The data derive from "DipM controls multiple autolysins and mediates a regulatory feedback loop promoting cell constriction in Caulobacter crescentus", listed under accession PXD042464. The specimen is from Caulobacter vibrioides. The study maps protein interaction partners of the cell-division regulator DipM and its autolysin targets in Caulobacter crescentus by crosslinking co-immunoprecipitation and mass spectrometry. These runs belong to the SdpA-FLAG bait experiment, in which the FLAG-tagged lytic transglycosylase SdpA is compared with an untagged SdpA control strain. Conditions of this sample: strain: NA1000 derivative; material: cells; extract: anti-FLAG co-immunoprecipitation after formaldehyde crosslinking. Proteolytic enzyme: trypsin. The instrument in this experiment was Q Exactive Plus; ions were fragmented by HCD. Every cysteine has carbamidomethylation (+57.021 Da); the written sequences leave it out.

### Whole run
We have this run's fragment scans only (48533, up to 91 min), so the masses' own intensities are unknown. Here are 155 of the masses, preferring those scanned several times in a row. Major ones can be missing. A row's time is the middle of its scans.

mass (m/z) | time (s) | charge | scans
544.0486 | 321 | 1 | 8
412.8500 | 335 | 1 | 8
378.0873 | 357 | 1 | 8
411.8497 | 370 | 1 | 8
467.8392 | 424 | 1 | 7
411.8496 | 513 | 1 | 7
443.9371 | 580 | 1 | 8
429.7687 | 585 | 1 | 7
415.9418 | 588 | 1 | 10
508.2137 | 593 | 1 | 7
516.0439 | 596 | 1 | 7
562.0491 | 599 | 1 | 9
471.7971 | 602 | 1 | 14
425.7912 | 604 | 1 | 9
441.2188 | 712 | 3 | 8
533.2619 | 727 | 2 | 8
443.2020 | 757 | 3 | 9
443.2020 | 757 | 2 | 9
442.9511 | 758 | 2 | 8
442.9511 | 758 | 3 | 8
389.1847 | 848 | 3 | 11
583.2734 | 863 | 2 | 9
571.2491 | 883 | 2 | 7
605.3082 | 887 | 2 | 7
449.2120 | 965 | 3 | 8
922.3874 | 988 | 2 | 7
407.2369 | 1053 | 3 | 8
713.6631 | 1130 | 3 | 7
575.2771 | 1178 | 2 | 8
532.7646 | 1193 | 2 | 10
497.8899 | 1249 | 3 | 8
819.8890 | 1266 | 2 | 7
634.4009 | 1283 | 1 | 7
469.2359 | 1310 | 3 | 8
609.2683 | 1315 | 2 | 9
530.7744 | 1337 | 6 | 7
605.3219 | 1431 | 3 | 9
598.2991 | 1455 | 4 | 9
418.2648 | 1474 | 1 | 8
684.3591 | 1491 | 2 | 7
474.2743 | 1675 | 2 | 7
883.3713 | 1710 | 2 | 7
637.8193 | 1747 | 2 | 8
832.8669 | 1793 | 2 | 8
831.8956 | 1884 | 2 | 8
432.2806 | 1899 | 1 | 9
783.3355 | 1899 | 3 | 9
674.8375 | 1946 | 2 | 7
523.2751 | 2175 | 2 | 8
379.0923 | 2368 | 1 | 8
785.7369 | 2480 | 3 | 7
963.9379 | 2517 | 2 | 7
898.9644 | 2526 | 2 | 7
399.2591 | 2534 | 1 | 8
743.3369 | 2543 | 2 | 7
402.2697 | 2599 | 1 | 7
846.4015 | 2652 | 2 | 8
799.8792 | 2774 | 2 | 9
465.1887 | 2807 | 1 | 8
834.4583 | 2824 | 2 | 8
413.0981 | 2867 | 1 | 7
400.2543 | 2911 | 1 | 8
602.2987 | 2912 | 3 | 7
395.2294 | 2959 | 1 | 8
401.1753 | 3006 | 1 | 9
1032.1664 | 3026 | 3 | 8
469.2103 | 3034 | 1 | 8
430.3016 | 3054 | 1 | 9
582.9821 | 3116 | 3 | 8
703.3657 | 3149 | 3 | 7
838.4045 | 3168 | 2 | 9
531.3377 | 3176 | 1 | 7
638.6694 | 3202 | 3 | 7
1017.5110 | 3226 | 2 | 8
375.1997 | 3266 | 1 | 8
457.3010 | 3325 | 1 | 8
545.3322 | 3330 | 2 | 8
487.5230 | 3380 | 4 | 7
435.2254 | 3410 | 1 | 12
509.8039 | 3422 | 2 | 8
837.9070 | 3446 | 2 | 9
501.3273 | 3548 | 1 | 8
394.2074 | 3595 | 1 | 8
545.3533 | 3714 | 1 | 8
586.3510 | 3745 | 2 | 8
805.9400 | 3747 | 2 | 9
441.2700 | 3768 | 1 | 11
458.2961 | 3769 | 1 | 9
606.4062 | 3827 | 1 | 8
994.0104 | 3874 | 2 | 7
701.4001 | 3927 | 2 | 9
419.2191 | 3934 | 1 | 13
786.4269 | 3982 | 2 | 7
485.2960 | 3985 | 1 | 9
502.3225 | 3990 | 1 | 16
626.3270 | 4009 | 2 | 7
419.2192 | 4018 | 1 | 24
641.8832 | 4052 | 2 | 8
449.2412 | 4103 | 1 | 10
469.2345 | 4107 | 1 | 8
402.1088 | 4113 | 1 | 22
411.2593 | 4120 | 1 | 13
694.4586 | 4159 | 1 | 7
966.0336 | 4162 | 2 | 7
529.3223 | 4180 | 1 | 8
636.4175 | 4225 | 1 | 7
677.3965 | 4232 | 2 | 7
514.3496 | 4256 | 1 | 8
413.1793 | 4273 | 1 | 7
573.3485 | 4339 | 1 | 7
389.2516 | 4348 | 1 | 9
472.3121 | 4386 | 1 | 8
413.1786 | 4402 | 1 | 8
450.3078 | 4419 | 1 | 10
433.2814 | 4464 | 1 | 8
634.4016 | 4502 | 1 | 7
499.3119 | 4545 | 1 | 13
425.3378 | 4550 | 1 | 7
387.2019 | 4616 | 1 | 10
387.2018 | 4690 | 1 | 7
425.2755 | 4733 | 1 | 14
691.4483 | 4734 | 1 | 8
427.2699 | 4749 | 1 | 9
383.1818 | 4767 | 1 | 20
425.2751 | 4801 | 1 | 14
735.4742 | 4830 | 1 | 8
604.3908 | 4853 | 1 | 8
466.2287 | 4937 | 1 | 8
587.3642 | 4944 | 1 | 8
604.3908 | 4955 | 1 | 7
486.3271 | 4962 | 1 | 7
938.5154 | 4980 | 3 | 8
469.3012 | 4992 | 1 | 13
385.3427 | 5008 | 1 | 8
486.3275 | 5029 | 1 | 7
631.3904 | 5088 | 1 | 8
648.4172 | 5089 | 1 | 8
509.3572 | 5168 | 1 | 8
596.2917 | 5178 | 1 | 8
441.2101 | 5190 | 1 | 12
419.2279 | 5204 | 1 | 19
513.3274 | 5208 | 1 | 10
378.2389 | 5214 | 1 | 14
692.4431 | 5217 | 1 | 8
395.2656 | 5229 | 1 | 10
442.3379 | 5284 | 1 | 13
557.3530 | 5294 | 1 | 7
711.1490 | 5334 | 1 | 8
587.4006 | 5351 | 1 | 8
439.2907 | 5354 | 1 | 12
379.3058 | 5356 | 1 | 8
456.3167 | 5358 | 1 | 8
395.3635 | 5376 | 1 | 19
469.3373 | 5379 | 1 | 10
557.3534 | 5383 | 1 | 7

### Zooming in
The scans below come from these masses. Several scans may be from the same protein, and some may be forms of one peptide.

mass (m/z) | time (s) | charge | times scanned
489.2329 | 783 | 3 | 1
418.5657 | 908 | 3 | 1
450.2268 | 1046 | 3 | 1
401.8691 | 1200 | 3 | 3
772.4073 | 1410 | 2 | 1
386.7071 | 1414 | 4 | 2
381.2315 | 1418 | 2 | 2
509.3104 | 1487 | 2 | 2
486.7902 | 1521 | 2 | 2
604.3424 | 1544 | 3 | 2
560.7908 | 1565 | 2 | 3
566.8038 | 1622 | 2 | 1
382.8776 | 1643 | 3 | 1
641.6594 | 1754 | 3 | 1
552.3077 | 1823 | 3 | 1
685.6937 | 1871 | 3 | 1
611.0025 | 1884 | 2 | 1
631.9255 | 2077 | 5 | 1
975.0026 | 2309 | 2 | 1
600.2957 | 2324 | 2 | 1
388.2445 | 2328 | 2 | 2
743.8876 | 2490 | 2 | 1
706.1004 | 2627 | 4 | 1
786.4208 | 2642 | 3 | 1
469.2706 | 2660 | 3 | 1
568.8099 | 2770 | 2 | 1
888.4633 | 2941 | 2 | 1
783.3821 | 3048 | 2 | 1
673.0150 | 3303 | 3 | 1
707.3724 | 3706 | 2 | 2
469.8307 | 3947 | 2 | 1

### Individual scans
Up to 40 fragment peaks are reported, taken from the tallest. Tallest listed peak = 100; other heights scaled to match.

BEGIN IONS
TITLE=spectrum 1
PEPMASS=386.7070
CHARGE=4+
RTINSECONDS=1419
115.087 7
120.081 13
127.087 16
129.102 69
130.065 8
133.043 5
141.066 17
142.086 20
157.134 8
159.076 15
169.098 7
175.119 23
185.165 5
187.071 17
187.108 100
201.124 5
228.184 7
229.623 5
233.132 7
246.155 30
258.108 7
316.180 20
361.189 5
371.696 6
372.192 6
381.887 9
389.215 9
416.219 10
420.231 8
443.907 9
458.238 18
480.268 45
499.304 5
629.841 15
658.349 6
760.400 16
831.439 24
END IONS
Candidate peptides:
1. DVADAIKAEGGKVDR	0.99
Source protein: Large ribosomal subunit protein bL9 (rplI, B8GVN4)
Annotated peaks: 159.076 [internal-AD-CO] | 175.119 [y1] | 187.071 [internal-AD] | 187.108 [a2] | 258.108 [internal-ADA] | 316.180 [y6^2+] | 371.696 [y7-H2O^2+] | 372.192 [y3-NH3] | 381.887 [y11^3+] | 389.215 [y3] | 416.219 [y8^2+] | 420.231 [y12^3+] | 443.907 [y13^3+] | 480.268 [y9^2+] | 499.304 [y4-H2O] | 629.841 [y12^2+] | 760.400 [y7] | 831.439 [y8]

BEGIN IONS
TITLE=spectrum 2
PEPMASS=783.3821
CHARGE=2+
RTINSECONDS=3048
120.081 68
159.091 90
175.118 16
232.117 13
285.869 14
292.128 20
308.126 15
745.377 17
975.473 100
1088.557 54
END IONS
Candidate peptides:
1. SGFWLTEEQEAIR	0.90
Source protein: Acyl-CoA dehydrogenase (CCNA_02413, A0A0H3CC12)
Annotated peaks: 120.081 [imm(F)] | 159.091 [imm(W)] | 175.118 [y1] | 292.128 [b3] | 745.377 [y6] | 975.473 [y8] | 1088.557 [y9]

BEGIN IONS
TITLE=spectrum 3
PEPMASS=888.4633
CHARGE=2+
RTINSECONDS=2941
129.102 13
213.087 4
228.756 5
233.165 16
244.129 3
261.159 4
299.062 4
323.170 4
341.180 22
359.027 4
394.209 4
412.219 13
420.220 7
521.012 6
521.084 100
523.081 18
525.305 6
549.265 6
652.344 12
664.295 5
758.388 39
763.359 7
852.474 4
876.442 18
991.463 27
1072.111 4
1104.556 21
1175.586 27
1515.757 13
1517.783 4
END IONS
Candidate peptides:
1. FLPDKAIDLVDEASSR	0.99
Source protein: Chaperone protein ClpB (clpB, Q9A9T4)
Annotated peaks: 213.087 [internal-PD] | 233.165 [a2] | 244.129 [internal-DK] | 261.159 [b2] | 341.180 [internal-PDK] | 412.219 [internal-PDKA] | 420.220 [y4] | 525.305 [internal-PDKAI] | 549.265 [y5] | 652.344 [y12^2+] | 664.295 [y6] | 758.388 [y14^2+] | 763.359 [y7] | 876.442 [y8] | 991.463 [y9] | 1104.556 [y10] | 1175.586 [y11] | 1515.757 [y14]

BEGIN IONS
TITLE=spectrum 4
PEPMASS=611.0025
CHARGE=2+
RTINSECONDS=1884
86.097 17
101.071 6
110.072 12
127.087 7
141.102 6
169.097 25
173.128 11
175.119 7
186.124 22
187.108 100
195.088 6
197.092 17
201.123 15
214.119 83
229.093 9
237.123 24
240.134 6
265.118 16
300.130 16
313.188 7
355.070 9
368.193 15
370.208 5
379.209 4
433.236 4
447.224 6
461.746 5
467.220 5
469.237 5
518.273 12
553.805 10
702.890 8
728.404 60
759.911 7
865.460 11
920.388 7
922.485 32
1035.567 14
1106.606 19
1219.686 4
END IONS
Candidate peptides: unassigned

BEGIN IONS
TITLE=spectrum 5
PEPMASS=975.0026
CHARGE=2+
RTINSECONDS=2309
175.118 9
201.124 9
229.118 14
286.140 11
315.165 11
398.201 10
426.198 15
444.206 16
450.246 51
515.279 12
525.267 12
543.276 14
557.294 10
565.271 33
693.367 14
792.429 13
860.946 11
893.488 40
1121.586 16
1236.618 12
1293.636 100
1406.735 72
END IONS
Candidate peptides:
1. VEGTGVLGDEVTVKDGFAR	0.99
Source protein: Large ribosomal subunit protein bL9 (rplI, B8GVN4)
Annotated peaks: 175.118 [y1] | 201.124 [a2] | 229.118 [b2] | 286.140 [b3] | 315.165 [internal-GTGV] | 426.198 [b5-H2O] | 444.206 [b5] | 450.246 [y4] | 515.279 [a6] | 525.267 [b6-H2O] | 543.276 [b6] | 565.271 [y5] | 693.367 [y6] | 792.429 [y7] | 860.946 [y17^2+] | 893.488 [y8] | 1121.586 [y10] | 1236.618 [y11] | 1293.636 [y12] | 1406.735 [y13]

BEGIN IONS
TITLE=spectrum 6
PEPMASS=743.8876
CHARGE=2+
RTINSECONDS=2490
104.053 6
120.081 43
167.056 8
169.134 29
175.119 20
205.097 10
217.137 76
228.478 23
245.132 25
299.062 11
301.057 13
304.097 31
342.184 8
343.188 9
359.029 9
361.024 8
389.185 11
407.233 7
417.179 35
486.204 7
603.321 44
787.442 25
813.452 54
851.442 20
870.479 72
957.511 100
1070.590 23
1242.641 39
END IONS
Candidate peptides:
1. IMGDLSGPLGGGVSAR	0.90
Source protein: TonB-dependent receptor (CCNA_01585, A0A0H3C7T0)
Annotated peaks: 104.053 [imm(M)] | 175.119 [y1] | 217.137 [a2] | 245.132 [b2] | 304.097 [internal-MGD] | 389.185 [a4] | 407.233 [y9^2+] | 417.179 [b4] | 603.321 [y7] | 813.452 [y9] | 870.479 [y10] | 957.511 [y11] | 1070.590 [y12] | 1242.641 [y14]

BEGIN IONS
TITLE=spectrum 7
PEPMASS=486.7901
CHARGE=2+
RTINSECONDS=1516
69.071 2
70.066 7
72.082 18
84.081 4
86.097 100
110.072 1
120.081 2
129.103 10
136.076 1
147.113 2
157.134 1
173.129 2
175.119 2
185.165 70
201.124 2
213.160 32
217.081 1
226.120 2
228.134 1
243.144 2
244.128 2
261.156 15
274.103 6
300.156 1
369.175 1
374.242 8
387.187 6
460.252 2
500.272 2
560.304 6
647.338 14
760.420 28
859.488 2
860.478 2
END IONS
Candidate peptides:
1. LVLDEKQK	0.30
2. LLVDEKQK	0.05
Two adjacent residues could be the other way round.
Annotated peaks (best match): 72.082 [imm(V)] | 84.081 [imm(K-NH3)] | 86.097 [imm(L/I)] | 129.103 [y1-H2O] | 147.113 [y1] | 185.165 [a2] | 213.160 [b2] | 647.338 [y5] | 760.420 [y6] | 859.488 [y7]

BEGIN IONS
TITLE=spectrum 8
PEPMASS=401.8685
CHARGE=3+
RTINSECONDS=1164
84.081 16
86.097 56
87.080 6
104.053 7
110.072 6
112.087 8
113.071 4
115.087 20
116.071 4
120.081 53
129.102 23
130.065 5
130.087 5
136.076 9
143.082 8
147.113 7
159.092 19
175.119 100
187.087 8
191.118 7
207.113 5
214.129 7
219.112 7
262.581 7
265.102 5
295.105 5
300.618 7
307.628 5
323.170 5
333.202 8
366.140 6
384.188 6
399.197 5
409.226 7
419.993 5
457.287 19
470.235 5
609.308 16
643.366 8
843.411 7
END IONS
Candidate peptides:
1. AAFAAYAEHPR	0.95
Source protein: Glycerophosphotransferase-related protein (CCNA_01225, A0A0H3C7F6)
Annotated peaks: 110.072 [imm(H)] | 112.087 [imm(R-NH3)] | 115.087 [a2] | 120.081 [imm(F)] | 136.076 [imm(Y)] | 143.082 [b2] | 175.119 [y1] | 191.118 [internal-AF-CO] | 219.112 [internal-AF] | 409.226 [y3] | 609.308 [y5] | 843.411 [y7]

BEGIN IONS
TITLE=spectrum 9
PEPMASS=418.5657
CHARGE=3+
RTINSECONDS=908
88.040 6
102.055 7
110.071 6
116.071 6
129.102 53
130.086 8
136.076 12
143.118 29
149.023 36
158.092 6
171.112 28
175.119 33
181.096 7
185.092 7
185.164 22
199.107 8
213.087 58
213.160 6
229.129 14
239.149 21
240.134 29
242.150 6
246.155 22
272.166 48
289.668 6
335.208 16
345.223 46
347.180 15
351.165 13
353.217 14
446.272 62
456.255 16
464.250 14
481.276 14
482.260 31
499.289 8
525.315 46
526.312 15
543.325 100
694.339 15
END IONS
Candidate peptides:
1. QKIEPDPTVAR	0.99
Source protein: Two-component response regulator cenR (cenR, A0A0H3CEJ4)
Annotated peaks: 88.040 [imm(D)] | 102.055 [imm(E)] | 143.118 [internal-VA-CO] | 158.092 [y1-NH3] | 171.112 [internal-VA] | 175.119 [y1] | 181.096 [internal-PT-H2O] | 185.092 [internal-PD-CO] | 199.107 [internal-PT] | 213.087 [internal-PD] | 229.129 [y2-NH3] | 239.149 [b2-H2O] | 240.134 [b2-NH3] | 246.155 [y2] | 272.166 [y5^2+] | 289.668 [b5-H2O^2+] | 345.223 [y3] | 347.180 [b6-H2O^2+] | 353.217 [b3-NH3] | 446.272 [y4] | 481.276 [b4-H2O] | 482.260 [b4-NH3] | 499.289 [b4] | 525.315 [y5-H2O] | 543.325 [y5] | 694.339 [b6-NH3]

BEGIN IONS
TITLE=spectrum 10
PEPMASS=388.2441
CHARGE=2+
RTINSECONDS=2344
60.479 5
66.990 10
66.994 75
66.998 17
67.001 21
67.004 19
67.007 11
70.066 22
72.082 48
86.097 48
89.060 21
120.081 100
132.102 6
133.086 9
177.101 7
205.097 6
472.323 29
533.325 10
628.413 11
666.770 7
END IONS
Candidate peptides:
1. FGVLLAR	0.95
Source protein: Two-component response regulator cenR (cenR, A0A0H3CEJ4)
Annotated peaks: 72.082 [imm(V)] | 86.097 [imm(L/I)] | 120.081 [imm(F)] | 177.101 [a2] | 205.097 [b2] | 472.323 [y4] | 628.413 [y6]

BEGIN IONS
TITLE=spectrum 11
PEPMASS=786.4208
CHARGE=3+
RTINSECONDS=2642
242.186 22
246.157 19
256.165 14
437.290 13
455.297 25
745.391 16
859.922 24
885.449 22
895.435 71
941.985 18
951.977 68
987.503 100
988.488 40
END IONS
Candidate peptides:
1. AALKAIANDETLPLEERFEAR	0.90
Source protein: Small ribosomal subunit protein uS14 (rpsN, Q9A8U0)
Annotated peaks: 242.186 [internal-LK] | 246.157 [y2] | 256.165 [b3] | 437.290 [b5-H2O] | 455.297 [b5] | 745.391 [y12^2+] | 859.922 [y14^2+] | 895.435 [y15^2+] | 951.977 [y16^2+] | 987.503 [y17^2+]

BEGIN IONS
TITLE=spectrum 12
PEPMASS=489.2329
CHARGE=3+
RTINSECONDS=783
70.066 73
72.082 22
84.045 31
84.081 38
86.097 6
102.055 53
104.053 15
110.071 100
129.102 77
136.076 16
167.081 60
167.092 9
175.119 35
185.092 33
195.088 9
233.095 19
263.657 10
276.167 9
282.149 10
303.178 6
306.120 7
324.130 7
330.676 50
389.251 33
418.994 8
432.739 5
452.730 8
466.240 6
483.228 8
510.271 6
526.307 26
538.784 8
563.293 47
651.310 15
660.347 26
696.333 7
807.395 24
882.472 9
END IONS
Candidate peptides:
1. EMEGHEQVHLTR	0.99
Source protein: 3-demethoxyubiquinol 3-hydroxylase (coq7, A0A0H3C8N7)
Annotated peaks: 72.082 [imm(V)] | 84.045 [imm(E-H2O)] | 86.097 [imm(L/I)] | 102.055 [a1] | 104.053 [imm(M)] | 110.071 [imm(H)] | 175.119 [y1] | 233.095 [a2] | 263.657 [y4^2+] | 276.167 [y2] | 306.120 [internal-EGH-H2O] | 324.130 [internal-EGH] | 389.251 [y3] | 432.739 [y7-H2O^2+] | 483.228 [precursor-H2O^3+] | 510.271 [y8^2+] | 526.307 [y4] | 538.784 [y9^2+] | 882.472 [y7]
Probably co-isolated: ERETYKPPYGAR/3 at m/z 489.58, with 303.178 [y3] | 466.240 [y4] | 563.293 [y5] | 660.347 [y6] | 807.395 [b6]

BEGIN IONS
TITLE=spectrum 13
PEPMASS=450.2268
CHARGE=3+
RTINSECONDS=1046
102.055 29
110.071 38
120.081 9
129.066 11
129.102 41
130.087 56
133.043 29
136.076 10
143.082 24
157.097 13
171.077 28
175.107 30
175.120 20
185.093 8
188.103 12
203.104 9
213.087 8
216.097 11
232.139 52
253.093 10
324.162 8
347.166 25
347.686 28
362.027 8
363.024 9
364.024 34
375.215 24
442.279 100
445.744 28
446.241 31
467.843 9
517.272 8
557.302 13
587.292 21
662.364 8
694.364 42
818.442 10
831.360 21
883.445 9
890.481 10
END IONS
Candidate peptides:
1. NTENPVHDPIGR	0.99
Source protein: Dioxygenase (CCNA_00815, A0A0H3C6L9)
Annotated peaks: 102.055 [imm(E)] | 110.071 [imm(H)] | 175.120 [y1] | 188.103 [a2] | 216.097 [b2] | 232.139 [y2] | 347.686 [y6^2+] | 442.279 [y4] | 445.744 [y8^2+] | 557.302 [y5] | 694.364 [y6] | 890.481 [y8]

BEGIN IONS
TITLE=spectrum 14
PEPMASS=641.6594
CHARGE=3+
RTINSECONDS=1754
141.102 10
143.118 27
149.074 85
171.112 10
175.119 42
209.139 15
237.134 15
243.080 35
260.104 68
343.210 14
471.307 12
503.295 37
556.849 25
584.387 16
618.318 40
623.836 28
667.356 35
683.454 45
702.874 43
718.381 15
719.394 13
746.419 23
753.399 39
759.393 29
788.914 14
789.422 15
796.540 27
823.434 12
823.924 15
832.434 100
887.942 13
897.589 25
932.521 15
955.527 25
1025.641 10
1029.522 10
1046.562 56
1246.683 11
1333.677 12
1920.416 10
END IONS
Candidate peptides:
1. MQSATASSLNSVKDSLQR	0.99
Source protein: Flagellin FljL (fljL, P18914)
Annotated peaks: 175.119 [y1] | 243.080 [b2-NH3] | 260.104 [b2] | 503.295 [y4] | 618.318 [y5] | 623.836 [y11^2+] | 667.356 [y12^2+] | 702.874 [y13^2+] | 746.419 [y6] | 753.399 [y14^2+] | 788.914 [y15^2+] | 789.422 [y15^2+ iso1] | 823.434 [y16-H2O^2+] | 823.924 [y16-NH3^2+] | 832.434 [y16^2+] | 887.942 [y17-NH3^2+] | 932.521 [y8] | 1029.522 [y9-NH3] | 1046.562 [y9] | 1246.683 [y11]

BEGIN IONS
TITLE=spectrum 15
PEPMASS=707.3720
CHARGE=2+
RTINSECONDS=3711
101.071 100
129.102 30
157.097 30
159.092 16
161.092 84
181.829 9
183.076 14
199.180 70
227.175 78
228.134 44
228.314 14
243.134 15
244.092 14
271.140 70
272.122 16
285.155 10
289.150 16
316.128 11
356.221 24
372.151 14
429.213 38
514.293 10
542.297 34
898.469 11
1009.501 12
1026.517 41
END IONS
Candidate peptides:
1. ILEWLNEAGVQAA	0.99
Source protein: Thioredoxin (CCNA_03653, A0A0H3CDN9)
Annotated peaks: 101.071 [imm(Q)] | 129.102 [internal-GV-CO] | 157.097 [internal-GV] | 159.092 [imm(W)] | 161.092 [y2] | 199.180 [a2] | 227.175 [b2] | 228.134 [internal-LN] | 243.134 [internal-LE] | 244.092 [internal-NE] | 271.140 [y3-H2O] | 272.122 [y3-NH3] | 285.155 [internal-GVQ] | 289.150 [y3] | 316.128 [internal-EW] | 356.221 [b3] | 372.151 [internal-NEAG] | 429.213 [internal-LEW] | 542.297 [b4] | 898.469 [b7] | 1009.501 [b9-NH3] | 1026.517 [b9]

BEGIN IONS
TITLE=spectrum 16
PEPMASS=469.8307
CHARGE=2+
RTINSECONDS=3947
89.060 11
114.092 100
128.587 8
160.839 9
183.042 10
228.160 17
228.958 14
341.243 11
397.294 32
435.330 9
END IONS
Candidate peptides:
1. LKLAKLPR	0.50
Source protein: Small ribosomal subunit protein uS14 (rpsN, Q9A8U0), if the peptide is right
Annotated peaks: -

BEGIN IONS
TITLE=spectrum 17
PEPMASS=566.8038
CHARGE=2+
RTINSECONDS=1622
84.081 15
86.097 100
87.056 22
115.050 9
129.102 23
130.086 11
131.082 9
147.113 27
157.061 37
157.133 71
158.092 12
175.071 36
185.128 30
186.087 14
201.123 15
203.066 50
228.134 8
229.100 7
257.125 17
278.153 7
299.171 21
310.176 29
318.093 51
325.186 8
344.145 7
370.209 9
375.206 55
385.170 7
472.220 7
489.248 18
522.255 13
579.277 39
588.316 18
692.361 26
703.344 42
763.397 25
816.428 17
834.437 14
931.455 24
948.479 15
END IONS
Candidate peptides:
1. ALNAALGPDYK	0.99
Source protein: Uncharacterized protein (CCNA_03889, A0A0H3ICS0)
Annotated peaks: 84.081 [imm(K-NH3)] | 86.097 [imm(L/I)] | 87.056 [imm(N)] | 129.102 [y1-H2O] | 130.086 [y1-NH3] | 147.113 [y1] | 157.133 [a2] | 158.092 [internal-NA-CO] | 185.128 [b2] | 186.087 [internal-NA] | 228.134 [internal-LN] | 257.125 [internal-NAA] | 299.171 [b3] | 310.176 [y2] | 370.209 [b4] | 522.255 [y4] | 579.277 [y5] | 692.361 [y6] | 763.397 [y7] | 816.428 [y8-H2O] | 834.437 [y8] | 931.455 [y9-NH3] | 948.479 [y9]
Probably co-isolated: SDDLDVNPMK/2 at m/z 567.26, with 203.066 [b2] | 278.153 [y2] | 318.093 [b3] | 375.206 [y3] | 489.248 [y4] | 588.316 [y5] | 703.344 [y6]

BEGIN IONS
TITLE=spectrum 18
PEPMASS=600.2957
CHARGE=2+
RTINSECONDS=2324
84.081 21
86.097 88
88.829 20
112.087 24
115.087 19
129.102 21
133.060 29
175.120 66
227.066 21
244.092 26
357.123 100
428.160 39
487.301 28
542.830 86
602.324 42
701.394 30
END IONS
Candidate peptides:
1. (pyro)-QMNAAVDAGLAR	0.99
Source protein: Uncharacterized protein (CCNA_03889, A0A0H3ICS0)
Annotated peaks: 86.097 [imm(L/I)] | 112.087 [imm(R-NH3)] | 175.120 [y1] | 244.092 [internal-DAG] | 357.123 [b3] | 428.160 [b4] | 487.301 [y5] | 602.324 [y6] | 701.394 [y7]

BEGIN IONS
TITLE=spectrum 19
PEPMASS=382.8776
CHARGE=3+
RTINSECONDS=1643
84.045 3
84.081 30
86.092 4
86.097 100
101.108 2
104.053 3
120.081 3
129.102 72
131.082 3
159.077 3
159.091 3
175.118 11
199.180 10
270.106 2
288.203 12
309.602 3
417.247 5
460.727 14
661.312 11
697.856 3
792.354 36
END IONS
Candidate peptides:
1. LLKMEDELR	0.99
Source protein: Chaperone protein ClpB (clpB, Q9A9T4)
Annotated peaks: 84.045 [imm(E-H2O)] | 84.081 [imm(K-NH3)] | 86.097 [imm(L/I)] | 101.108 [imm(K)] | 104.053 [imm(M)] | 175.118 [y1] | 199.180 [a2] | 288.203 [y2] | 417.247 [y3] | 460.727 [y7^2+] | 661.312 [y5] | 792.354 [y6]

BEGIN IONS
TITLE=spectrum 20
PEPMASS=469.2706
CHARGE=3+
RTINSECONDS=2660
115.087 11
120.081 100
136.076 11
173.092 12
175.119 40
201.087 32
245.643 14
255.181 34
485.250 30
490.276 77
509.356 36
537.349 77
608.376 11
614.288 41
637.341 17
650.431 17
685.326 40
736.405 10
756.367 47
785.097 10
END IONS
Candidate peptides:
1. IRGPIIAAEYFR	0.99
Source protein: 3-methylmercaptopropionyl-CoA ligase (CCNA_00970, A0A0H3C895)
Annotated peaks: 120.081 [imm(F)] | 136.076 [imm(Y)] | 173.092 [internal-AE-CO] | 175.119 [y1] | 201.087 [internal-AE] | 485.250 [y3] | 509.356 [a5] | 537.349 [b5] | 614.288 [y4] | 650.431 [b6] | 685.326 [y5] | 756.367 [y6]

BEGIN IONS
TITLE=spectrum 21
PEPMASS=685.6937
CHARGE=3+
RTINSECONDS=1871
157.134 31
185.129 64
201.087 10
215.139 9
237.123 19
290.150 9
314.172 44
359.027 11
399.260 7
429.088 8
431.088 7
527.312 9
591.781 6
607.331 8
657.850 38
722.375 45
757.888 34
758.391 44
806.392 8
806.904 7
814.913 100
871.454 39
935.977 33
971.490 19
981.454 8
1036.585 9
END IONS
Candidate peptides:
1. IAEINAETCPAARPLVSSR	0.99
Source protein: 3-methylmercaptopropionyl-CoA ligase (CCNA_00970, A0A0H3C895)
Annotated peaks: 157.134 [a2] | 185.129 [b2] | 201.087 [internal-AE] | 314.172 [b3] | 527.312 [y10^2+] | 607.331 [y11^2+] | 657.850 [y12^2+] | 722.375 [y13^2+] | 757.888 [y14^2+] | 758.391 [y14^2+ iso1] | 806.392 [y15-NH3^2+] | 814.913 [y15^2+] | 871.454 [y16^2+] | 935.977 [y17^2+] | 971.490 [y18^2+] | 1036.585 [y10-NH3]

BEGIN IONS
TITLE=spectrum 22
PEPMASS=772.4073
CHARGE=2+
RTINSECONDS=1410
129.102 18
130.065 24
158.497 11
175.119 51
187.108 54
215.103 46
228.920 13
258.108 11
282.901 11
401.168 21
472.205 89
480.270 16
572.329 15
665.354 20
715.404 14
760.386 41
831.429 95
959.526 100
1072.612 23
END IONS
The same neutral mass as scan 1, in a different charge state and at about the same time. Recurring here: scan 1's y1, y8 and y9^2+.
Candidate peptides:
1. DVADAIKAEGGKVDR	0.99
Source protein: Large ribosomal subunit protein bL9 (rplI, B8GVN4)
Annotated peaks: 175.119 [y1] | 187.108 [a2] | 215.103 [b2] | 258.108 [internal-ADA] | 401.168 [b4] | 472.205 [b5] | 480.270 [y9^2+] | 572.329 [y11^2+] | 665.354 [y13^2+] | 831.429 [y8] | 959.526 [y9] | 1072.612 [y10]

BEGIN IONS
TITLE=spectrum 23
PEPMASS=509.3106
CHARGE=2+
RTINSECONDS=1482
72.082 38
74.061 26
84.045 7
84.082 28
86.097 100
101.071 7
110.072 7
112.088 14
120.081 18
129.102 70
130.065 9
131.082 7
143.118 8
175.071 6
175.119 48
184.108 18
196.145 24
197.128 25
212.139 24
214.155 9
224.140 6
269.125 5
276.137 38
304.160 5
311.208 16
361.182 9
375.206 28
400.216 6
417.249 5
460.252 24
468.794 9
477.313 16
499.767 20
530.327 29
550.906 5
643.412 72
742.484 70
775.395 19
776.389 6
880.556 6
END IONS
Candidate peptides:
1. M(ox)KVILLER	0.99
Source protein: Large ribosomal subunit protein bL9 (rplI, B8GVN4)
Annotated peaks: 72.082 [imm(V)] | 84.045 [imm(E-H2O)] | 84.082 [imm(K-NH3)] | 86.097 [imm(L/I)] | 112.088 [imm(R-NH3)] | 175.119 [y1] | 212.139 [b2-CH4SO] | 276.137 [b2] | 304.160 [y2] | 311.208 [b3-CH4SO] | 375.206 [b3] | 400.216 [y3-NH3] | 417.249 [y3] | 477.313 [precursor-CH4SO^2+] | 530.327 [y4] | 643.412 [y5] | 742.484 [y6]

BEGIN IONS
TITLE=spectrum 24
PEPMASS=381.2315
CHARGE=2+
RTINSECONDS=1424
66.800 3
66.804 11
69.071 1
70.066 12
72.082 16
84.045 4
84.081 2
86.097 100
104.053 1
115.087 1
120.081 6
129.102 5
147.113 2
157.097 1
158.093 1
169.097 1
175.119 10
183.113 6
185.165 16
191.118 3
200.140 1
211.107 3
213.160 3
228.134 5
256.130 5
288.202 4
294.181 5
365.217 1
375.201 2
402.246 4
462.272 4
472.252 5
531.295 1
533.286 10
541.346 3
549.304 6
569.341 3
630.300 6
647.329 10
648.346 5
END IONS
Candidate peptides:
1. IVSPAFK	0.99
Source protein: BolA/YrbA family protein (CC_2503, Q9A5E7)
Annotated peaks: 70.066 [imm(P)] | 72.082 [imm(V)] | 84.081 [imm(K-NH3)] | 86.097 [imm(L/I)] | 120.081 [imm(F)] | 129.102 [y1-H2O] | 147.113 [y1] | 169.097 [internal-PA] | 185.165 [a2] | 213.160 [b2] | 256.130 [internal-SPA] | 294.181 [y2] | 365.217 [y3] | 462.272 [y4] | 531.295 [y5-H2O] | 549.304 [y5]

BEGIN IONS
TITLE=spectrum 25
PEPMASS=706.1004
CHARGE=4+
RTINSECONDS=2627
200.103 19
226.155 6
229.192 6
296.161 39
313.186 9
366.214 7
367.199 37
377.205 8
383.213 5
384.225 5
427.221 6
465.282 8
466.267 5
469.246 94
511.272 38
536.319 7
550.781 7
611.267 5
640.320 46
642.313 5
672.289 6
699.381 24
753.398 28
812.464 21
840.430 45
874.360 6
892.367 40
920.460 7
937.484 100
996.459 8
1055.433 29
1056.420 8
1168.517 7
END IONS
Candidate peptides:
1. QALAVAYLPKDEDSYGYPSLEGAHAR	0.90
Source protein: Glycosyltransferase (CCNA_01065, A0A0H3C5G2)
Annotated peaks: 200.103 [b2] | 226.155 [internal-PK] | 296.161 [b3-NH3] | 313.186 [b3] | 366.214 [b4-H2O] | 367.199 [b4-NH3] | 377.205 [y7^2+] | 383.213 [y3] | 384.225 [b4] | 427.221 [internal-PSLE] | 465.282 [b5-H2O] | 466.267 [b5-NH3] | 469.246 [y9^2+] | 511.272 [y5] | 536.319 [b6-H2O] | 550.781 [y10^2+] | 640.320 [y6] | 699.381 [b7-H2O] | 753.398 [y7] | 812.464 [b8-H2O] | 840.430 [y8] | 920.460 [y9-NH3] | 937.484 [y9] | 996.459 [y18^2+]

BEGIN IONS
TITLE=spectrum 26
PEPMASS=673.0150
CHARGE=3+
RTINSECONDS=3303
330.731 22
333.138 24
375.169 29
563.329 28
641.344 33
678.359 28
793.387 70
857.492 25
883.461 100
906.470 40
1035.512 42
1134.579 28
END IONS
Candidate peptides:
1. QRLENLEVEIDDLQFR	0.90
Source protein: Chaperone protein ClpB (clpB, Q9A9T4)
Annotated peaks: 563.329 [y4] | 641.344 [b5] | 678.359 [y5] | 793.387 [y6] | 883.461 [b7] | 906.470 [y7] | 1035.512 [y8] | 1134.579 [y9]

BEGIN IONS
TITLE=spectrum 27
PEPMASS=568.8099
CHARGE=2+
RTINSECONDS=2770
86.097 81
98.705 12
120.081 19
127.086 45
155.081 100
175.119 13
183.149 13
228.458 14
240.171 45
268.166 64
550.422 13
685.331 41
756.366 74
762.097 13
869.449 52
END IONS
Relative to scan 20, the neutral mass is about 269.18 Da lighter. The peaks in common include that scan's y1, y5 and y6. Shifted by that mass: scan 20's b5 to 268.166 (b3 here).
Candidate peptides:
1. GPIIAAEYFR	0.99
Source protein: 3-methylmercaptopropionyl-CoA ligase (CCNA_00970, A0A0H3C895)
Annotated peaks: 86.097 [imm(L/I)] | 120.081 [imm(F)] | 127.086 [a2] | 155.081 [b2] | 175.119 [y1] | 240.171 [a3] | 268.166 [b3] | 685.331 [y5] | 756.366 [y6] | 869.449 [y7]

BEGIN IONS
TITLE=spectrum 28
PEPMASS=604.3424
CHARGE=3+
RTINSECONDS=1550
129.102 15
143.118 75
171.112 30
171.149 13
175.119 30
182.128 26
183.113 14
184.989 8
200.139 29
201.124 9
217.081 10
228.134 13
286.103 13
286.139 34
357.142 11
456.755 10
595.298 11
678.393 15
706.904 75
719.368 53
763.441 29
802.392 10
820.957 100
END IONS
Candidate peptides:
1. AVDIGTQPVRDVGLSKR	0.90
Source protein: Uncharacterized protein (CCNA_03889, A0A0H3ICS0)
Annotated peaks: 143.118 [a2] | 171.112 [b2] | 175.119 [y1] | 183.113 [internal-LS-H2O] | 201.124 [internal-LS] | 286.139 [b3] | 678.393 [y12^2+] | 706.904 [y13^2+] | 763.441 [y14^2+] | 820.957 [y15^2+]

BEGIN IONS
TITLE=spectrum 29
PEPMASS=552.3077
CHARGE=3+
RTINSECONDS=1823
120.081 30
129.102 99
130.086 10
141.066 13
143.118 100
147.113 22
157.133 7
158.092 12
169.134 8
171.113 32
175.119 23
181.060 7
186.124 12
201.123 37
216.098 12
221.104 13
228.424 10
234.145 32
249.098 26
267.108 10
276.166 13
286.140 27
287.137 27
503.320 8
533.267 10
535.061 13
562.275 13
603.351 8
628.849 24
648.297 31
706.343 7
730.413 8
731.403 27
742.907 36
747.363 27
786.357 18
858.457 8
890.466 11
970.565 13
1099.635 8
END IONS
Compared with scan 28, the neutral mass is about 156.10 Da lighter. The peaks in common include that scan's b2 and b3. Moved by the same mass, divided by the ion's charge: that scan's y13^2+ to 628.849 (y12^2+ here), y15^2+ to 742.907 (y14^2+ here).
Candidate peptides:
1. AVDIGTQPVRDVGLSK	0.90
Source protein: Uncharacterized protein (CCNA_03889, A0A0H3ICS0)
Annotated peaks: 129.102 [y1-H2O] | 130.086 [y1-NH3] | 143.118 [a2] | 147.113 [y1] | 171.113 [b2] | 234.145 [y2] | 286.140 [b3] | 287.137 [internal-GTQ] | 503.320 [y5] | 628.849 [y12^2+] | 742.907 [y14^2+] | 970.565 [y9]

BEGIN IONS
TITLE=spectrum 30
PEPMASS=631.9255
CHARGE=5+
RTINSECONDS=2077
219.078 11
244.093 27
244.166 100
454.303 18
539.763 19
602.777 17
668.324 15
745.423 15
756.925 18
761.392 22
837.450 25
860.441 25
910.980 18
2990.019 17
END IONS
Candidate peptides:
1. DQCAKPHQGLSLFYTDRENIEAKPIPK	0.60
Source protein: Acyl-CoA dehydrogenase (CCNA_02413, A0A0H3CC12), if the peptide is right
Annotated peaks: 244.093 [b2] | 244.166 [y2] | 454.303 [y4] | 602.777 [b11-H2O^2+] | 668.324 [b12^2+] | 837.450 [y14^2+] | 910.980 [y15^2+]

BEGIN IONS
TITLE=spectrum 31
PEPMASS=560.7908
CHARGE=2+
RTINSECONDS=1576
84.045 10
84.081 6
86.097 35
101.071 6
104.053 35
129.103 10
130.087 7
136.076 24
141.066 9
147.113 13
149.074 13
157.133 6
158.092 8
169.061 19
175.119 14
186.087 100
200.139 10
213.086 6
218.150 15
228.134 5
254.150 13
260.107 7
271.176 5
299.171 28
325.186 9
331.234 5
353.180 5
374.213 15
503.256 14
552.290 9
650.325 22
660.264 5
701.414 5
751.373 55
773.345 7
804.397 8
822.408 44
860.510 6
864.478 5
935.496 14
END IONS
Candidate peptides:
1. ANLATFEAQR	0.99
Source protein: Large ribosomal subunit protein bL9 (rplI, B8GVN4)
Annotated peaks: 84.045 [imm(E-H2O)] | 86.097 [imm(L/I)] | 101.071 [imm(Q)] | 158.092 [a2] | 169.061 [b2-NH3] | 175.119 [y1] | 186.087 [b2] | 200.139 [internal-NL-CO] | 228.134 [internal-NL] | 271.176 [a3] | 299.171 [b3] | 353.180 [b4-NH3] | 374.213 [y3] | 503.256 [y4] | 650.325 [y5] | 751.373 [y6] | 804.397 [y7-H2O] | 822.408 [y7] | 935.496 [y8]

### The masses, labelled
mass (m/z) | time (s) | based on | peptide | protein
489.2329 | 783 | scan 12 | EMEGHEQVHLTR | coq7
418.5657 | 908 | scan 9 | QKIEPDPTVAR | cenR
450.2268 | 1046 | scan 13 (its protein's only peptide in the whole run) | NTENPVHDPIGR | Dioxygenase (A0A0H3C6L9) (rests on one peptide)
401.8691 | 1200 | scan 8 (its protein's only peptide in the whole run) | AAFAAYAEHPR | Glycerophosphotransferase-related protein (A0A0H3C7F6) (rests on one peptide)
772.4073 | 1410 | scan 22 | DVADAIKAEGGKVDR | rplI
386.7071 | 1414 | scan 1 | DVADAIKAEGGKVDR | rplI
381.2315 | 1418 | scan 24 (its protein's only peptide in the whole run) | IVSPAFK | BolA/YrbA family protein (Q9A5E7) (rests on one peptide)
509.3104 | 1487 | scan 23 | M(ox)KVILLER | rplI
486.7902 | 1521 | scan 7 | LVLDEKQK (only a guess) | -
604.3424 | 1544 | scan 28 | AVDIGTQPVRDVGLSKR | Uncharacterized protein (A0A0H3ICS0)
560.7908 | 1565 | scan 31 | ANLATFEAQR | rplI
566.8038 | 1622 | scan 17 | ALNAALGPDYK | Uncharacterized protein (A0A0H3ICS0)
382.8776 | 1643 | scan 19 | LLKMEDELR | clpB
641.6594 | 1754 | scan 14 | MQSATASSLNSVKDSLQR | fljL
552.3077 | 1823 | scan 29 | AVDIGTQPVRDVGLSK | Uncharacterized protein (A0A0H3ICS0)
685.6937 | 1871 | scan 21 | IAEINAETCPAARPLVSSR | 3-methylmercaptopropionyl-CoA ligase (A0A0H3C895)
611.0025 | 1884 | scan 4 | unassigned | -
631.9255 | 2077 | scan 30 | DQCAKPHQGLSLFYTDRENIEAKPIPK (uncertain) | Acyl-CoA dehydrogenase (A0A0H3CC12), if the peptide is right
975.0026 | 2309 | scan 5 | VEGTGVLGDEVTVKDGFAR | rplI
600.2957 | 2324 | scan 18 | (pyro)-QMNAAVDAGLAR | Uncharacterized protein (A0A0H3ICS0)
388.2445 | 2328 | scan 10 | FGVLLAR | cenR
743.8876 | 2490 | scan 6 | IMGDLSGPLGGGVSAR | TonB-dependent receptor (A0A0H3C7T0)
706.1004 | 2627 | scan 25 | QALAVAYLPKDEDSYGYPSLEGAHAR | Glycosyltransferase (A0A0H3C5G2)
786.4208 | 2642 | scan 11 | AALKAIANDETLPLEERFEAR | rpsN
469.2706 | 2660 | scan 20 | IRGPIIAAEYFR | 3-methylmercaptopropionyl-CoA ligase (A0A0H3C895)
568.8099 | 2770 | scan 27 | GPIIAAEYFR | 3-methylmercaptopropionyl-CoA ligase (A0A0H3C895)
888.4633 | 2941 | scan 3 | FLPDKAIDLVDEASSR | clpB
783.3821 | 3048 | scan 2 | SGFWLTEEQEAIR | Acyl-CoA dehydrogenase (A0A0H3CC12)
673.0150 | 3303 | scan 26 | QRLENLEVEIDDLQFR | clpB
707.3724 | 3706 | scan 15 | ILEWLNEAGVQAA | Thioredoxin (A0A0H3CDN9)
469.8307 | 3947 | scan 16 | LKLAKLPR (only a guess) | rpsN, if the peptide is right

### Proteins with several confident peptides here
- Scans 1, 5, 22, 23 and 31: 4 peptides of Large ribosomal subunit protein bL9 (rplI, B8GVN4). These scans cover residues 1-27, 42-51 and 97-111 of its 194 residues.
- Scans 3, 19 and 26: 3 peptides of Chaperone protein ClpB (clpB, Q9A9T4). These scans cover residues 385-400, 439-454 and 557-565 of its 859 residues.
- Scans 9 and 10: 2 peptides of Two-component response regulator cenR (cenR, A0A0H3CEJ4). These scans cover residues 110-116 and 205-215 of its 228 residues.
- Scans 17, 18, 28 and 29: 4 peptides of Uncharacterized protein (CCNA_03889, A0A0H3ICS0). These scans cover residues 44-60, 91-101 and 145-156 of its 173 residues.
- Scans 20, 21 and 27: 3 peptides of 3-methylmercaptopropionyl-CoA ligase (CCNA_00970, A0A0H3C895). These scans cover residues 398-409 and 900-918 of its 1006 residues.